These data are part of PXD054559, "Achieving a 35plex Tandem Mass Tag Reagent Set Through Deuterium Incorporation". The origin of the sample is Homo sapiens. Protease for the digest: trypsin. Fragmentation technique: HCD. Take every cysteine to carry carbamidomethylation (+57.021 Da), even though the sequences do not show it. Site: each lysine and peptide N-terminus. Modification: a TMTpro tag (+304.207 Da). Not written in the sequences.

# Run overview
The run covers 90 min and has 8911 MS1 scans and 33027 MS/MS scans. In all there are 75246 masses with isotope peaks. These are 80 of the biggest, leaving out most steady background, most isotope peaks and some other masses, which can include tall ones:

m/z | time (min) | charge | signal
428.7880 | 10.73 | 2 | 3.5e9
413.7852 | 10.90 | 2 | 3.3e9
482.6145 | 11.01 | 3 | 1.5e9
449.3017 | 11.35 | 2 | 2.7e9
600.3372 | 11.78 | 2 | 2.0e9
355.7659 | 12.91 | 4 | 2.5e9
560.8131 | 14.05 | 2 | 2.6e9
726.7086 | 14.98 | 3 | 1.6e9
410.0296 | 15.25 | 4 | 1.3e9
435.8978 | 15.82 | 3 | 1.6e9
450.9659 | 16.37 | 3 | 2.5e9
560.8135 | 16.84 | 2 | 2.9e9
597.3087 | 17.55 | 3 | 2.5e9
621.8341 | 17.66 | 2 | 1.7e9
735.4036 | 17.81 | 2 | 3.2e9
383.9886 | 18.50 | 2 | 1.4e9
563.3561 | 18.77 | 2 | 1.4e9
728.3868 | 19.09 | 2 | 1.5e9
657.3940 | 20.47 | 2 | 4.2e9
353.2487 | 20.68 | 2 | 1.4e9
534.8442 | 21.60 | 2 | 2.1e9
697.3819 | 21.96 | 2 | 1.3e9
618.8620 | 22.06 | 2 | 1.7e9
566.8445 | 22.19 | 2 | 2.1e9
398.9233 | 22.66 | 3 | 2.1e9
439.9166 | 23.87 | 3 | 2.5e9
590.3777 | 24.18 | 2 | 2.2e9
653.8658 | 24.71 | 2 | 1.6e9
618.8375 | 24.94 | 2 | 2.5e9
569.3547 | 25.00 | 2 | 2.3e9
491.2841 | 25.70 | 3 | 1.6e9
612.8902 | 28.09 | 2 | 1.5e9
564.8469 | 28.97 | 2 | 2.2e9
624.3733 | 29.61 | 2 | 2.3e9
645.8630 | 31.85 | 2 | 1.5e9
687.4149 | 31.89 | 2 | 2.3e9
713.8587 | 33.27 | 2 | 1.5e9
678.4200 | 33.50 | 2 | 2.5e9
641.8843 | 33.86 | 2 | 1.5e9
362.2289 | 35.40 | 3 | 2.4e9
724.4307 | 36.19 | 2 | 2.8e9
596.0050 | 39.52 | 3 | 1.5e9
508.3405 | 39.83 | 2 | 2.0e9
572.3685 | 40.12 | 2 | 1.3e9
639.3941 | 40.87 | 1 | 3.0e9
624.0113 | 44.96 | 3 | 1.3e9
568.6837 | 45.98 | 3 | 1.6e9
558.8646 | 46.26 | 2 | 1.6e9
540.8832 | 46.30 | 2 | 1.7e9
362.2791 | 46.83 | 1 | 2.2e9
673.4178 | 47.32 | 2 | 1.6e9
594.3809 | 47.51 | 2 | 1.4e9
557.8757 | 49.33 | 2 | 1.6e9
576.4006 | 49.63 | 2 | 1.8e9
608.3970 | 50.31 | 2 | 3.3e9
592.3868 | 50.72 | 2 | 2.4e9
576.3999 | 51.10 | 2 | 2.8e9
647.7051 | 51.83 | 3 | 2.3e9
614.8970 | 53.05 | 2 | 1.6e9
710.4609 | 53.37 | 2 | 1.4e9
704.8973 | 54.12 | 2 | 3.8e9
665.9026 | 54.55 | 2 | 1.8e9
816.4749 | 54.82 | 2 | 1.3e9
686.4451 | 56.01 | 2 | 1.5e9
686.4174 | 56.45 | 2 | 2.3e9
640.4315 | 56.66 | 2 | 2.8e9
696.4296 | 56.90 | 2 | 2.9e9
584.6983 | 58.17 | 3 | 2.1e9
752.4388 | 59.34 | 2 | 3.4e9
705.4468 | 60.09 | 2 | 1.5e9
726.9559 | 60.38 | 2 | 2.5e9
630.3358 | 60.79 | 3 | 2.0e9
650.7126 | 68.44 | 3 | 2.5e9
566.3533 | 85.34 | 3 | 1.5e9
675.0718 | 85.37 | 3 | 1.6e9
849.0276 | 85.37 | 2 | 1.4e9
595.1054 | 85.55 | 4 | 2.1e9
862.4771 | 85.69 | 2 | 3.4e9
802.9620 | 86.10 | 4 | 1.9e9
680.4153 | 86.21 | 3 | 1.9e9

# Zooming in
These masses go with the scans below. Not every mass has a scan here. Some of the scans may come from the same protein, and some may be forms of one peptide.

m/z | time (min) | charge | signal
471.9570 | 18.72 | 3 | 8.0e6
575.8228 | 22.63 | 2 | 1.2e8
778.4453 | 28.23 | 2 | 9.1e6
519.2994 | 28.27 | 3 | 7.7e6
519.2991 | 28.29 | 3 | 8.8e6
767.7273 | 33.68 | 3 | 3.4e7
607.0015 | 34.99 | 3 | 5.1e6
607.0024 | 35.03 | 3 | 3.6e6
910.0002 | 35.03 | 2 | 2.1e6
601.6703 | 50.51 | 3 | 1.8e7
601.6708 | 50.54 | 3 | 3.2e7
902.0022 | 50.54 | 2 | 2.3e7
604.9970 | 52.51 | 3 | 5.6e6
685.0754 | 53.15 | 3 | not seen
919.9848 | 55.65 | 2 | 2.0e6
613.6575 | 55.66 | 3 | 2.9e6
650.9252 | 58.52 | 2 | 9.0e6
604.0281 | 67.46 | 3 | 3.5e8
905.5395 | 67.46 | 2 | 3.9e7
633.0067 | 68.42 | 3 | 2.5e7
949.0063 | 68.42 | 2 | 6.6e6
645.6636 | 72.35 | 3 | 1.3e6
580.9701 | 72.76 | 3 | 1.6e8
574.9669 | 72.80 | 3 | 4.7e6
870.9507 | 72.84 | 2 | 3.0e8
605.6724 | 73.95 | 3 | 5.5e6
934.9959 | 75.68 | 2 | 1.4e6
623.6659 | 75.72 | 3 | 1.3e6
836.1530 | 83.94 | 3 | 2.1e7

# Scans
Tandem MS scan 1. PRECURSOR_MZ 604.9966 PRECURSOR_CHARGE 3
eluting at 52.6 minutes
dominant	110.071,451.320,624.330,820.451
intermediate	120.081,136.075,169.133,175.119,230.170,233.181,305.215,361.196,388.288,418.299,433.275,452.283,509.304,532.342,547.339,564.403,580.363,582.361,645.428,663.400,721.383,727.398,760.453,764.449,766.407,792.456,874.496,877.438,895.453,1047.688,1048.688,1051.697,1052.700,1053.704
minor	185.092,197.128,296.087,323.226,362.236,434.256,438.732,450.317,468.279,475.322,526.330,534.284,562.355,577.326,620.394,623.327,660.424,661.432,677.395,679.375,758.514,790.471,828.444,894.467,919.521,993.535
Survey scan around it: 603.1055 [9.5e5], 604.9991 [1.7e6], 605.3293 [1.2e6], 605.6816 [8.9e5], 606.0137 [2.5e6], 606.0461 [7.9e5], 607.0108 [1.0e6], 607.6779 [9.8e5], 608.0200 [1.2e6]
Best candidate: FGDPVVQSD(-h2o)MK [leaning] or FGDPVVQS(-h2o)DMK [doubtful]
The fragments leave the site open.
Fragment matches for the leading candidate: 120.081 = imm. F, 169.133 = int(PV-CO), 197.128 = int(PV), 305.215 = cleaved tag, 438.732 = y5-H2O 2+, 451.320 = y1, 452.283 = b1, 509.304 = b2, 582.361 = y2, 624.330 = b3, 679.375 = y3, 721.383 = b4, 766.407 = y4, 792.456 = a5, 820.451 = b5, 877.438 = y5-NH3, 894.467 = y5, 919.521 = b6, 993.535 = y6

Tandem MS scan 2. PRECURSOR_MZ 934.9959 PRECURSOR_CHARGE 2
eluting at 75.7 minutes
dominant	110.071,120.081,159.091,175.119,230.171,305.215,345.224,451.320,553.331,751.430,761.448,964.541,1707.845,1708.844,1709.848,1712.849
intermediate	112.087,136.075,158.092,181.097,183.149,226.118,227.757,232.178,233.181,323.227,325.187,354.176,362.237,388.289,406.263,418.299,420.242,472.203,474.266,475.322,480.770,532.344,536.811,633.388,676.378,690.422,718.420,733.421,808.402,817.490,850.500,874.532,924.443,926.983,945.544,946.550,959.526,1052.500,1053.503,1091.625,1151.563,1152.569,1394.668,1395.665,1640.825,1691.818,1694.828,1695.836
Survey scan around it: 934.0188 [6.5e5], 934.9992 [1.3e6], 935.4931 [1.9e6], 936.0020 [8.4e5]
Best candidate: GLGWVQFSSEEGLR [confident]
Fragment matches: 112.087 = imm. R-NH3, 120.081 = imm. F, 158.092 = y1-NH3, 159.091 = imm. W, 175.119 = y1, 305.215 = cleaved tag, 345.224 = y3, 362.237 = b1, 474.266 = y4, 475.322 = b2, 532.344 = b3, 690.422 = a4, 718.420 = b4, 817.490 = b5, 924.443 = y8, 945.544 = b6, 946.550 = b6 13C, 1052.500 = y9, 1151.563 = y10, 1394.668 = y12

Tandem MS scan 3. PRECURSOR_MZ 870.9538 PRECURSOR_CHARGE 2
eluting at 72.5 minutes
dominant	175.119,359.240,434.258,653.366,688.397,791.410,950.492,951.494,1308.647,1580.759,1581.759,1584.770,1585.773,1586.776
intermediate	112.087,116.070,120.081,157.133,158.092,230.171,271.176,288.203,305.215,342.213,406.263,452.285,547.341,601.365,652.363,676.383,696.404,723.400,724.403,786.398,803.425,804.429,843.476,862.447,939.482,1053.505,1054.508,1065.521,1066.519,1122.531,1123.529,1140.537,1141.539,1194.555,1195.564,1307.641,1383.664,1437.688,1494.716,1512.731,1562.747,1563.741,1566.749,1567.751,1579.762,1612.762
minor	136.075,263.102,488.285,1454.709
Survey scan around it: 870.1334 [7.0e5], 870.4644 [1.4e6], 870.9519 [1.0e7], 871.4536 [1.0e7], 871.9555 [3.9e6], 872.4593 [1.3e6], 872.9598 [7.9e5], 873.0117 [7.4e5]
Best candidate: EIEDFDSLEALR [confident]
Fragment matches: 112.087 = imm. R-NH3, 120.081 = imm. F, 158.092 = y1-NH3, 175.119 = y1, 271.176 = y2-NH3, 288.203 = y2, 305.215 = cleaved tag, 342.213 = y3-NH3, 359.240 = y3, 406.263 = a1, 434.258 = b1, 488.285 = y4, 547.341 = b2, 601.365 = y5, 676.383 = b3, 688.397 = y6, 786.398 = y7-NH3, 791.410 = b4, 803.425 = y7, 804.429 = y7 13C, 950.492 = y8, 1053.505 = b6, 1054.508 = b6 13C, 1065.521 = y9, 1122.531 = b7-H2O, 1140.537 = b7, 1194.555 = y10, 1307.641 = y11

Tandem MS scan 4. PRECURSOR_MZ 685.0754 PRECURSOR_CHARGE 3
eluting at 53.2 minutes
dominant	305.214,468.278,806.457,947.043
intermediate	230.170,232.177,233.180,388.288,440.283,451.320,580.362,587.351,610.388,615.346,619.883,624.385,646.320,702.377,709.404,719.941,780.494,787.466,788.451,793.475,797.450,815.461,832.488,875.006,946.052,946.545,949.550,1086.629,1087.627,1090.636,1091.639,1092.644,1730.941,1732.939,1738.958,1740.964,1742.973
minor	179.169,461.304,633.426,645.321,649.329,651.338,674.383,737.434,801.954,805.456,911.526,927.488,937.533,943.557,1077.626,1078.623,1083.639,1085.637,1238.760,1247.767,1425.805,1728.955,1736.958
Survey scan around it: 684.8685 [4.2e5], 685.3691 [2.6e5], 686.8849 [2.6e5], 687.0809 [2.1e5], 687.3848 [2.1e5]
Best candidate: YFSLKPEEK [confident]
Fragment matches: 305.214 = cleaved tag, 440.283 = a1, 451.320 = y1, 468.278 = b1, 580.362 = y2, 587.351 = a2, 615.346 = b2, 619.883 = y5 2+, 624.385 = b5 2+, 633.426 = int(SLK), 674.383 = a3, 702.377 = b3, 709.404 = y3, 719.941 = y7 2+, 737.434 = b7 2+, 780.494 = int(FSLK), 787.466 = a4, 788.451 = y4-H2O, 793.475 = y8 2+, 797.450 = b4-H2O, 801.954 = b8 2+, 806.457 = y4, 815.461 = b4, 1238.760 = y5, 1247.767 = b5

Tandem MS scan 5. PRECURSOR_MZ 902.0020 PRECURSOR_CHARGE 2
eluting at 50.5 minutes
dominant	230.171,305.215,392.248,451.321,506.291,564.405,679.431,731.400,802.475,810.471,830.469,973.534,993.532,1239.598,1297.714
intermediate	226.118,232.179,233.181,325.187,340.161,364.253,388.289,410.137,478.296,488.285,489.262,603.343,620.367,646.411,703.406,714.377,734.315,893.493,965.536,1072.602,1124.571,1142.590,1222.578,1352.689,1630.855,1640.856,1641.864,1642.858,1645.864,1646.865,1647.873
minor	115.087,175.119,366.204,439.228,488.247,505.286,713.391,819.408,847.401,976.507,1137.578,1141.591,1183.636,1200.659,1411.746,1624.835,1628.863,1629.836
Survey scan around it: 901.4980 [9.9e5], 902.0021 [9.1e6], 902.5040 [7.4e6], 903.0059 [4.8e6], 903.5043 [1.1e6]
Best candidate: SNPQVYMDIK [confident]
Fragment matches: 226.118 = int(PQ), 305.215 = cleaved tag, 325.187 = int(PQV), 340.161 = int(NPQ), 364.253 = a1, 392.248 = b1, 410.137 = int(YMD), 439.228 = int(NPQV), 451.321 = y1, 478.296 = a2, 488.247 = int(PQVY), 489.262 = b2-NH3, 506.291 = b2, 564.405 = y2, 603.343 = b3, 679.431 = y3, 703.406 = a4, 713.391 = b4-H2O, 714.377 = b4-NH3, 731.400 = b4, 734.315 = int(PQVYMD), 802.475 = a5, 810.471 = y4, 830.469 = b5, 893.493 = prec-NH3 2+, 965.536 = a6, 973.534 = y5, 976.507 = b6-NH3, 993.532 = b6, 1072.602 = y6, 1124.571 = b7, 1183.636 = y7-NH3, 1200.659 = y7, 1222.578 = b8-NH3, 1239.598 = b8, 1297.714 = y8, 1352.689 = b9, 1411.746 = y9

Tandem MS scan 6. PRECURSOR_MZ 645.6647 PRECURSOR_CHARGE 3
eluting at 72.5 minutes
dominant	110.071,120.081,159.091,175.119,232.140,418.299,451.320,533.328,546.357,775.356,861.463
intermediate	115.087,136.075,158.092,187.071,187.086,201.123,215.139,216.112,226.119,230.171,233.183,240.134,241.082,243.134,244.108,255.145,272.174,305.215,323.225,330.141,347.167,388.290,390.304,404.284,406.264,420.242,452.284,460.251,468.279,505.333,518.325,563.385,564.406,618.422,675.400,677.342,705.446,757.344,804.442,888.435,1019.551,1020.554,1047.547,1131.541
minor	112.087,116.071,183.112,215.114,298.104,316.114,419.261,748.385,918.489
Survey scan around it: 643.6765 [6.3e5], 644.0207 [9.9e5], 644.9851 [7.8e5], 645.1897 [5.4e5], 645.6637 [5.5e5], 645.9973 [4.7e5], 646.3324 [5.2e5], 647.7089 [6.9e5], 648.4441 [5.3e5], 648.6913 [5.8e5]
Best candidate: LQEEGWLEGELN(deam)GR [confident]
Fragment matches: 112.087 = imm. R-NH3, 158.092 = y1-NH3, 159.091 = imm. W, 175.119 = y1, 187.071 = int(EG), 215.114 = y2-NH3, 215.139 = int(LE-CO), 216.112 = int(GW-CO), 232.140 = y2, 243.134 = int(LE), 244.108 = int(GW), 298.104 = int(EEG-H2O), 305.215 = cleaved tag, 316.114 = int(EEG), 330.141 = y3-NH3, 347.167 = y3, 390.304 = a1, 418.299 = b1, 460.251 = y4, 546.357 = b2, 675.400 = b3, 757.344 = y7-H2O, 775.356 = y7, 804.442 = b4, 861.463 = b5, 888.435 = y8, 1019.551 = a6, 1020.554 = a6 13C, 1047.547 = b6, 1131.541 = y10

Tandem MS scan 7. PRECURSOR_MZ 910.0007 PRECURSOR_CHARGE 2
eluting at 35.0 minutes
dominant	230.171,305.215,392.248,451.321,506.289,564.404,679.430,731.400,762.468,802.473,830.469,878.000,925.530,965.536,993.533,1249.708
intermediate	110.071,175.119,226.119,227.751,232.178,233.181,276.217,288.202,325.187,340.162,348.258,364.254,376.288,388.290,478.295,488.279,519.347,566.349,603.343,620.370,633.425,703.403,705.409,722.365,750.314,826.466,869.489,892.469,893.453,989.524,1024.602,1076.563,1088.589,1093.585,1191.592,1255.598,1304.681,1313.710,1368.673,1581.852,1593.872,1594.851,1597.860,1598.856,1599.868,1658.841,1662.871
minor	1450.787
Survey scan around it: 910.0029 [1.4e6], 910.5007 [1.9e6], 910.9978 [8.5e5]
Compared with scan 5, the neutral mass is about 16.00 Da heavier. Shared peaks include scan 5's b2, b3, b4, b5, b6, y1, y2 and y3. Shifted by that mass: that scan's b8 to 1255.598, b9 to 1368.673, y4 to 826.466, y5 to 989.524, y6 to 1088.589.
Best candidate: SNPQVYM(ox)DIK [confident]
Fragment matches: 226.119 = int(PQ), 305.215 = cleaved tag, 325.187 = int(PQV), 340.162 = int(NPQ), 364.254 = a1, 392.248 = b1, 451.321 = y1, 478.295 = a2, 488.279 = b2-H2O, 506.289 = b2, 564.404 = y2, 603.343 = b3, 679.430 = y3, 703.403 = a4, 731.400 = b4, 750.314 = int(PQVYM(ox)D), 762.468 = y4-CH4SO, 802.473 = a5, 826.466 = y4, 830.469 = b5, 878.000 = prec-CH4SO 2+, 925.530 = y5-CH4SO, 965.536 = a6, 989.524 = y5, 993.533 = b6, 1024.602 = y6-CH4SO, 1076.563 = b7-CH4SO, 1088.589 = y6, 1191.592 = b8-CH4SO, 1249.708 = y8-CH4SO, 1255.598 = b8, 1304.681 = b9-CH4SO, 1313.710 = y8, 1368.673 = b9

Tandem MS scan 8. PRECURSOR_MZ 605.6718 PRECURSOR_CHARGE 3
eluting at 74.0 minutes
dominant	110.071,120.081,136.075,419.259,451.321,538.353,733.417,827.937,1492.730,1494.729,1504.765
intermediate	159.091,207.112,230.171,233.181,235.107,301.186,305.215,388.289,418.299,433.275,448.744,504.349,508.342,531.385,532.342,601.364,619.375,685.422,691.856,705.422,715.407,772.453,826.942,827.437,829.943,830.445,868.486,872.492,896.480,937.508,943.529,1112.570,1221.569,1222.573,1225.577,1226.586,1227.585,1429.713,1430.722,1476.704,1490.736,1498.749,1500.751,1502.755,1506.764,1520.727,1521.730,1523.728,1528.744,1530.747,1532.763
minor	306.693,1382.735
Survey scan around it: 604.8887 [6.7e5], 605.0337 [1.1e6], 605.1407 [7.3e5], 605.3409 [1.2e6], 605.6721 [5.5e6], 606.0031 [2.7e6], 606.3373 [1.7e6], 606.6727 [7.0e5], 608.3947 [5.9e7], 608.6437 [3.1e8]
Best candidate: NISNYFSFSK [confident]
Fragment matches: 120.081 = imm. F, 136.075 = imm. Y, 207.112 = int(FS-CO), 235.107 = int(FS), 305.215 = cleaved tag, 419.259 = b1, 451.321 = y1, 504.349 = a2, 532.342 = b2, 538.353 = y2, 601.364 = b3-H2O, 619.375 = b3, 685.422 = y3, 705.422 = a4, 715.407 = b4-H2O, 733.417 = b4, 772.453 = y4, 868.486 = a5, 896.480 = b5, 1112.570 = b7-H2O

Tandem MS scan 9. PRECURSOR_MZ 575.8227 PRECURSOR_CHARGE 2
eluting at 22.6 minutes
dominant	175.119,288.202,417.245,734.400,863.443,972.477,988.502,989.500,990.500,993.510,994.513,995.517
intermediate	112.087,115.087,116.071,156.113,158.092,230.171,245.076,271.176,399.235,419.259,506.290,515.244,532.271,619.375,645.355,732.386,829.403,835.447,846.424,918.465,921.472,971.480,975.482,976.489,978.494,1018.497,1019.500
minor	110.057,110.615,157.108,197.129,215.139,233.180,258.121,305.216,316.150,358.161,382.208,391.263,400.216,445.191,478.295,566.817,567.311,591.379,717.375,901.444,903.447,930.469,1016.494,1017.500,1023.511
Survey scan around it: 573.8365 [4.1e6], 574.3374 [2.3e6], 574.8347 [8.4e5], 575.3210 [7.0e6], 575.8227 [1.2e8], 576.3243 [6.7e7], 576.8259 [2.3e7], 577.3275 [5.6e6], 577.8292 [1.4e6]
Best candidate: NSLDELR [confident]
Fragment matches: 112.087 = imm. R-NH3, 157.108 = y1-H2O, 158.092 = y1-NH3, 175.119 = y1, 245.076 = int(DE), 271.176 = y2-NH3, 288.202 = y2, 305.216 = cleaved tag, 316.150 = int(SLD), 358.161 = int(LDE), 391.263 = a1, 399.235 = y3-H2O, 400.216 = y3-NH3, 417.245 = y3, 419.259 = b1, 445.191 = int(SLDE), 478.295 = a2, 506.290 = b2, 515.244 = y4-NH3, 532.271 = y4, 566.817 = prec-H2O 2+, 567.311 = prec-NH3 2+, 591.379 = a3, 619.375 = b3, 645.355 = y5, 717.375 = b4-NH3, 732.386 = y6, 734.400 = b4, 835.447 = a5, 846.424 = b5-NH3, 863.443 = b5

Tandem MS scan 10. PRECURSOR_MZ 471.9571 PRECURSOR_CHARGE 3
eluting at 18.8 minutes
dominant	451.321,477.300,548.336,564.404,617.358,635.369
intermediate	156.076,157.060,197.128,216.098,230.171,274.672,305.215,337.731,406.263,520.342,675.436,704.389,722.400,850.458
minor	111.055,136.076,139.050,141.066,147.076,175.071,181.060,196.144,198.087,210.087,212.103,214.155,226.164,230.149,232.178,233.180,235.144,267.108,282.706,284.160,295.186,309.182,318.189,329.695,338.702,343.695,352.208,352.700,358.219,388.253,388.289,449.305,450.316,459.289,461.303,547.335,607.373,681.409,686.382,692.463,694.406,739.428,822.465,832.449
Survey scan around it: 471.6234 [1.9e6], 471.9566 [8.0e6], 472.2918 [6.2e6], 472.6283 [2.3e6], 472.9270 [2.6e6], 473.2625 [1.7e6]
Best candidate: TAASSQLK [confident]
Fragment matches: 147.076 = int(SS-CO), 157.060 = int(SS-H2O), 175.071 = int(SS), 198.087 = int(SQ-H2O), 216.098 = int(SQ), 226.164 = y1 2+, 282.706 = y2 2+, 305.215 = cleaved tag, 406.263 = b1, 449.305 = a2, 451.321 = y1, 459.289 = b2-H2O, 477.300 = b2, 520.342 = a3, 548.336 = b3, 564.404 = y2, 607.373 = a4, 617.358 = b4-H2O, 635.369 = b4, 675.436 = y3-NH3, 692.463 = y3, 694.406 = a5, 704.389 = b5-H2O, 722.400 = b5, 822.465 = a6, 832.449 = b6-H2O, 850.458 = b6

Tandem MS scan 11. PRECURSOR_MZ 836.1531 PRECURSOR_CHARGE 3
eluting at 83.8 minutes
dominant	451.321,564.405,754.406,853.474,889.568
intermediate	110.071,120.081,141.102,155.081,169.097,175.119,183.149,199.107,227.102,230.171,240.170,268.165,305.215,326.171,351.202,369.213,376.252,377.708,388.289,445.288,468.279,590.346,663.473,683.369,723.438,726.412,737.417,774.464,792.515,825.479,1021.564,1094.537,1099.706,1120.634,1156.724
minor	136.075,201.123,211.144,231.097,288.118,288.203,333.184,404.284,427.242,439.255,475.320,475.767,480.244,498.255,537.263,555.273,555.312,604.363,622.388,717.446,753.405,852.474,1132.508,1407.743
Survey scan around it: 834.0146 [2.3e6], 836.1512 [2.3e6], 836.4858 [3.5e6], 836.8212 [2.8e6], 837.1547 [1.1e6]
Best candidate: YSQAVPAVTEGPIPEVLK [confident]
Fragment matches: 136.075 = imm. Y, 141.102 = int(PA-CO), 155.081 = int(GP), 169.097 = int(PA), 183.149 = int(PI-CO), 199.107 = int(PE-CO), 201.123 = int(VT), 211.144 = int(PI), 227.102 = int(PE), 231.097 = int(TE), 268.165 = int(AVP), 288.118 = int(TEG), 305.215 = cleaved tag, 326.171 = int(PEV), 369.213 = int(PAVT), 439.255 = int(IPEV), 445.288 = y5 2+, 451.321 = y1, 468.279 = b1, 498.255 = int(PAVTE), 555.312 = b2, 564.405 = y2, 663.473 = y3, 683.369 = b3, 726.412 = a4, 754.406 = b4, 792.515 = y4, 825.479 = a5, 853.474 = b5, 889.568 = y5, 1021.564 = b7, 1099.706 = y7, 1120.634 = b8, 1156.724 = y8, 1407.743 = b11

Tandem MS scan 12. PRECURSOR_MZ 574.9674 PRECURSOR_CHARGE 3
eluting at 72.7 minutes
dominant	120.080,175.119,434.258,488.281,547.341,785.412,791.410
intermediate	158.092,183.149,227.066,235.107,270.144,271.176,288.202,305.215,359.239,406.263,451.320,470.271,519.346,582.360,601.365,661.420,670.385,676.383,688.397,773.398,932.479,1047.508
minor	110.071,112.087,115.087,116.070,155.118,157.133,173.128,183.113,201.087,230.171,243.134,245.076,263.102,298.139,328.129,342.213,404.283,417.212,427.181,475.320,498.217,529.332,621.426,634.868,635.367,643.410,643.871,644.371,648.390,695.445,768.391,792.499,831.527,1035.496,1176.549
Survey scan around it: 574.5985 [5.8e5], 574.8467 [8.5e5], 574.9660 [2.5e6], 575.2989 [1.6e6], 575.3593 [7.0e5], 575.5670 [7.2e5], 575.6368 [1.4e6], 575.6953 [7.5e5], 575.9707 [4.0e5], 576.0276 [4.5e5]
Relative to scan 3, this peptide measures about 18.01 Da lighter. Shared peaks include that scan's b3, b4, y1, y2, y3, y4, y5 and y6. Moved by the same mass: scan 3's b6 to 1035.496, y7 to 785.412, y8 to 932.479, y9 to 1047.508, y10 to 1176.549.
Best candidate: EIEDFD(-h2o)SLEALR [fairly confident] or EIEDFDS(-h2o)LEALR [doubtful]
The fragments leave the site open.
Fragment matches for the leading candidate: 112.087 = imm. R-NH3, 120.080 = imm. F, 158.092 = y1-NH3, 175.119 = y1, 201.087 = int(EA), 227.066 = int(ED-H2O), 235.107 = int(DF-CO), 243.134 = int(IE), 245.076 = int(ED), 263.102 = int(DF), 271.176 = y2-NH3, 288.202 = y2, 298.139 = int(D(-h2o)SL), 305.215 = cleaved tag, 342.213 = y3-NH3, 359.239 = y3, 406.263 = a1, 427.181 = int(D(-h2o)SLE), 434.258 = b1, 470.271 = y4-H2O, 488.281 = y4, 519.346 = a2, 529.332 = b2-H2O, 547.341 = b2, 601.365 = y5, 648.390 = a3, 670.385 = y6-H2O, 676.383 = b3, 688.397 = y6, 768.391 = y7-NH3, 773.398 = b4-H2O, 785.412 = y7, 791.410 = b4, 932.479 = y8, 1035.496 = b6, 1047.508 = y9, 1176.549 = y10

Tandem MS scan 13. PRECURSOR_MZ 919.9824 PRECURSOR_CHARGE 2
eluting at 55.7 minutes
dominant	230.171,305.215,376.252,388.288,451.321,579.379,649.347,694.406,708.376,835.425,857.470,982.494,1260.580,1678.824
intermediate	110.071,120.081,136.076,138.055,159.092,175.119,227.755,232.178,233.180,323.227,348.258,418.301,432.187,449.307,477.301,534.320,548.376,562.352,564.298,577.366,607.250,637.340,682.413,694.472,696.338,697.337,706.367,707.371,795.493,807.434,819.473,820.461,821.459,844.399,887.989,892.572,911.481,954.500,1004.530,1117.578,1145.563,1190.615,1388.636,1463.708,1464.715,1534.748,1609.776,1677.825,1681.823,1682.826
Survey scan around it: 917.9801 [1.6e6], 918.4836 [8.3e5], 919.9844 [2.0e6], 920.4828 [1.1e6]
Best candidate: ATGDWFYDQK [confident]
Fragment matches: 120.081 = imm. F, 136.076 = imm. Y, 159.092 = imm. W, 305.215 = cleaved tag, 348.258 = a1, 376.252 = b1, 449.307 = a2, 451.321 = y1, 477.301 = b2, 534.320 = b3, 562.352 = y2-NH3, 579.379 = y2, 649.347 = b4, 694.406 = y3, 807.434 = a5, 835.425 = b5, 857.470 = y4, 911.481 = prec-NH3 2+, 954.500 = a6, 982.494 = b6, 1004.530 = y5, 1145.563 = b7, 1190.615 = y6, 1260.580 = b8, 1388.636 = b9, 1463.708 = y9, 1464.715 = y9 13C

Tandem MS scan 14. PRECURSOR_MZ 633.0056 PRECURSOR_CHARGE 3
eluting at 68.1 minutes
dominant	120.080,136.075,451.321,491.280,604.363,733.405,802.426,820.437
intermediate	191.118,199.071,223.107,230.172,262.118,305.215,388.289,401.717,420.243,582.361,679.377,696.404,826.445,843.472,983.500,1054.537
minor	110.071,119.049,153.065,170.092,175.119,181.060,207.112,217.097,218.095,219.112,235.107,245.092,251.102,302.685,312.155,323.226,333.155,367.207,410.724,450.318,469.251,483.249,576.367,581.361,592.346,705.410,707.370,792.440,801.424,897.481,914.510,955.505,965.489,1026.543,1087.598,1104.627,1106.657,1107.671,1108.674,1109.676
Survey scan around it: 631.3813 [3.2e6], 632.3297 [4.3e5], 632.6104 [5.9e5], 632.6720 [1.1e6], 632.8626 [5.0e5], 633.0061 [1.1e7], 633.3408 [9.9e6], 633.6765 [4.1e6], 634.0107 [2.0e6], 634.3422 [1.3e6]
Best candidate: N(deam)ALESYAFNMK [confident]
Fragment matches: 120.080 = imm. F, 136.075 = imm. Y, 191.118 = int(AF-CO), 207.112 = int(YA-CO), 219.112 = int(AF), 223.107 = int(SY-CO), 235.107 = int(YA), 251.102 = int(SY), 262.118 = int(FN), 305.215 = cleaved tag, 333.155 = int(AFN), 420.243 = b1, 451.321 = y1, 491.280 = b2, 576.367 = a3, 582.361 = y2, 604.363 = b3, 679.377 = y3-NH3, 696.404 = y3, 705.410 = a4, 733.405 = b4, 792.440 = a5, 802.426 = b5-H2O, 820.437 = b5, 826.445 = y4-NH3, 843.472 = y4, 897.481 = y5-NH3, 914.510 = y5, 955.505 = a6, 965.489 = b6-H2O, 983.500 = b6, 1026.543 = a7, 1054.537 = b7

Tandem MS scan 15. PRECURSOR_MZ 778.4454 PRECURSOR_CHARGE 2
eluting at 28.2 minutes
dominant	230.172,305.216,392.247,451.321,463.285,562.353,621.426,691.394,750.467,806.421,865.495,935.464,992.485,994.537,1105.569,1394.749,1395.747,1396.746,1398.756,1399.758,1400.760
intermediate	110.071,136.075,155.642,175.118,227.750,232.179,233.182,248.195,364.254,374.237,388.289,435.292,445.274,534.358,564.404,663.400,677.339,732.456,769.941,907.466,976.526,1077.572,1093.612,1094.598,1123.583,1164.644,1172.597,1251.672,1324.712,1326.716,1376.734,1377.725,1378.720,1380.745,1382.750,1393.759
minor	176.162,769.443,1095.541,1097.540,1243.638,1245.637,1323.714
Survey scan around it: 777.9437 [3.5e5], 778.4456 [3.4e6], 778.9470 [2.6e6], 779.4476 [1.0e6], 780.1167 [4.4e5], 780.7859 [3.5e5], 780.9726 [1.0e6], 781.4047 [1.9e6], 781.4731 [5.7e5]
Best candidate: SAVEDEGLK [confident]
Fragment matches: 305.216 = cleaved tag, 364.254 = a1, 392.247 = b1, 435.292 = a2, 445.274 = b2-H2O, 451.321 = y1, 463.285 = b2, 534.358 = a3, 562.353 = b3, 564.404 = y2, 621.426 = y3, 663.400 = a4, 691.394 = b4, 732.456 = y4-H2O, 750.467 = y4, 769.443 = prec-H2O 2+, 769.941 = prec-H2O 2+ 13C, 806.421 = b5, 865.495 = y5, 907.466 = a6, 935.464 = b6, 976.526 = y6-H2O, 992.485 = b7, 994.537 = y6, 1077.572 = a8, 1093.612 = y7, 1105.569 = b8, 1164.644 = y8

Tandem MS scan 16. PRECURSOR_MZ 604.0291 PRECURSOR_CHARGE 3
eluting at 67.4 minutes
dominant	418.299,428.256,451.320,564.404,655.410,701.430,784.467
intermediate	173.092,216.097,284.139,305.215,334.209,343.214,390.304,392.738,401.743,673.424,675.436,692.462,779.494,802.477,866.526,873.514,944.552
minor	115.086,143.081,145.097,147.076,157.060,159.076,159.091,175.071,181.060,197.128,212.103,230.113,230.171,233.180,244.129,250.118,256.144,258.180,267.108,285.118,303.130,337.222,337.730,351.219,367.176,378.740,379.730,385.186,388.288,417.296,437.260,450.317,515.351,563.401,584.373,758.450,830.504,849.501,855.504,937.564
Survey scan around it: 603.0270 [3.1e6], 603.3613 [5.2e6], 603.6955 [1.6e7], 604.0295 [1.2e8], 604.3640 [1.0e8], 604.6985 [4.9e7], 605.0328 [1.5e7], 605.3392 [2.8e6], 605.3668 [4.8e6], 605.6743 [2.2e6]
Compared with scan 10, the neutral mass is about 396.22 Da heavier. The peaks in common include scan 10's y1, y2 and y3. Shifted by that mass: scan 10's b1 to 802.477 (b4 here), b2 to 873.514 (b5 here), b3 to 944.552 (b6 here).
Best candidate: IPWTAASSQLK [confident]
Fragment matches: 115.086 = int(AA-CO), 143.081 = int(AA), 145.097 = int(TA-CO), 147.076 = int(SS-CO), 157.060 = int(SS-H2O), 159.076 = int(AS), 159.091 = imm. W, 173.092 = int(TA), 175.071 = int(SS), 212.103 = int(AAS-H2O), 216.097 = int(SQ), 230.113 = int(AAS), 244.129 = int(TAA), 256.144 = int(PW-CO), 284.139 = int(PW), 285.118 = int(SSQ-H2O), 303.130 = int(SSQ), 305.215 = cleaved tag, 367.176 = int(PWT-H2O), 385.186 = int(PWT), 390.304 = a1, 418.299 = b1, 451.320 = y1, 515.351 = b2, 564.404 = y2, 675.436 = y3-NH3, 692.462 = y3, 701.430 = b3, 779.494 = y4, 784.467 = b4-H2O, 802.477 = b4, 849.501 = y5-NH3, 855.504 = b5-H2O, 866.526 = y5, 873.514 = b5, 937.564 = y6, 944.552 = b6

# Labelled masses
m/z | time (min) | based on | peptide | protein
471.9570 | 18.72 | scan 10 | TAASSQLK | SLIRP
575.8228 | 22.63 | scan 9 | NSLDELR | CD2AP
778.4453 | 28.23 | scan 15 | SAVEDEGLK | HSPA1A
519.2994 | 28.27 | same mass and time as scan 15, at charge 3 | SAVEDEGLK | HSPA1A
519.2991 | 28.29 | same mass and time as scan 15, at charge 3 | SAVEDEGLK | HSPA1A
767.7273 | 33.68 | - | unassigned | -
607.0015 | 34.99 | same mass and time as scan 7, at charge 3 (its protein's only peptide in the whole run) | SNPQVYM(ox)DIK | PPIE (rests on one peptide)
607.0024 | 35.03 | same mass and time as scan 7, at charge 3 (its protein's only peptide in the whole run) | SNPQVYM(ox)DIK | PPIE (rests on one peptide)
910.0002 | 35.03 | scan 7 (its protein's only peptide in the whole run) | SNPQVYM(ox)DIK | PPIE (rests on one peptide)
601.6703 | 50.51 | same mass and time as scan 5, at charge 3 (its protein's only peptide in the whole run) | SNPQVYMDIK | PPIE (rests on one peptide)
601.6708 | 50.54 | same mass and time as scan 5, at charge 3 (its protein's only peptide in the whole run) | SNPQVYMDIK | PPIE (rests on one peptide)
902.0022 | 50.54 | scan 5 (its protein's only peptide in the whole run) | SNPQVYMDIK | PPIE (rests on one peptide)
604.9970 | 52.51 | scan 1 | FGDPVVQSD(-h2o)MK (site uncertain) | HSPA1A
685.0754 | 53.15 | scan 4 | YFSLKPEEK | CD2AP
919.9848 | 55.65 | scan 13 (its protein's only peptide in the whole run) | ATGDWFYDQK | SYTL4 (rests on one peptide)
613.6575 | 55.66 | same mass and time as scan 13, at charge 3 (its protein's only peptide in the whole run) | ATGDWFYDQK | SYTL4 (rests on one peptide)
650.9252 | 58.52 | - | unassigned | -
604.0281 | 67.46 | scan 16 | IPWTAASSQLK | SLIRP
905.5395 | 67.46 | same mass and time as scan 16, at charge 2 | IPWTAASSQLK | SLIRP
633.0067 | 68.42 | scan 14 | N(deam)ALESYAFNMK | HSPA1A (or a close relative)
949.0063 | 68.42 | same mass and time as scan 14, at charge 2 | N(deam)ALESYAFNMK | HSPA1A (or a close relative)
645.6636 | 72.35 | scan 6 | LQEEGWLEGELN(deam)GR | CD2AP
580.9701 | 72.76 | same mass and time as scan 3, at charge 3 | EIEDFDSLEALR | RANGAP1
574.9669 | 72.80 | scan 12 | EIEDFD(-h2o)SLEALR (site uncertain) | RANGAP1
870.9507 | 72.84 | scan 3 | EIEDFDSLEALR | RANGAP1
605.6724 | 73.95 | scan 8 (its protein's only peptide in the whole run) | NISNYFSFSK | NBEAL2 (rests on one peptide)
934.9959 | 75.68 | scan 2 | GLGWVQFSSEEGLR | SLIRP
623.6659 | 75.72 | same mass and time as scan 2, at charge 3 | GLGWVQFSSEEGLR | SLIRP
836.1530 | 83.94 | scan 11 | YSQAVPAVTEGPIPEVLK | CTSD

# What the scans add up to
- Scans 1, 14 and 15: 3 peptides of Heat shock 70 kDa protein 1A (HSPA1A, P0DMV8). These scans cover residues 78-88 and 540-559 of its 641 residues. 1 of the peptides could also come from a close relative.
- Scans 2, 10 and 16: 3 peptides of SRA stem-loop-interacting RNA-binding protein, mitochondrial (SLIRP, Q9GZT3). These scans cover residues 26-36 and 61-74 of its 109 residues.
- Scans 4, 6 and 9: 3 peptides of CD2-associated protein (CD2AP, Q9Y5K6). These scans cover residues 32-45, 361-369 and 581-587 of its 639 residues.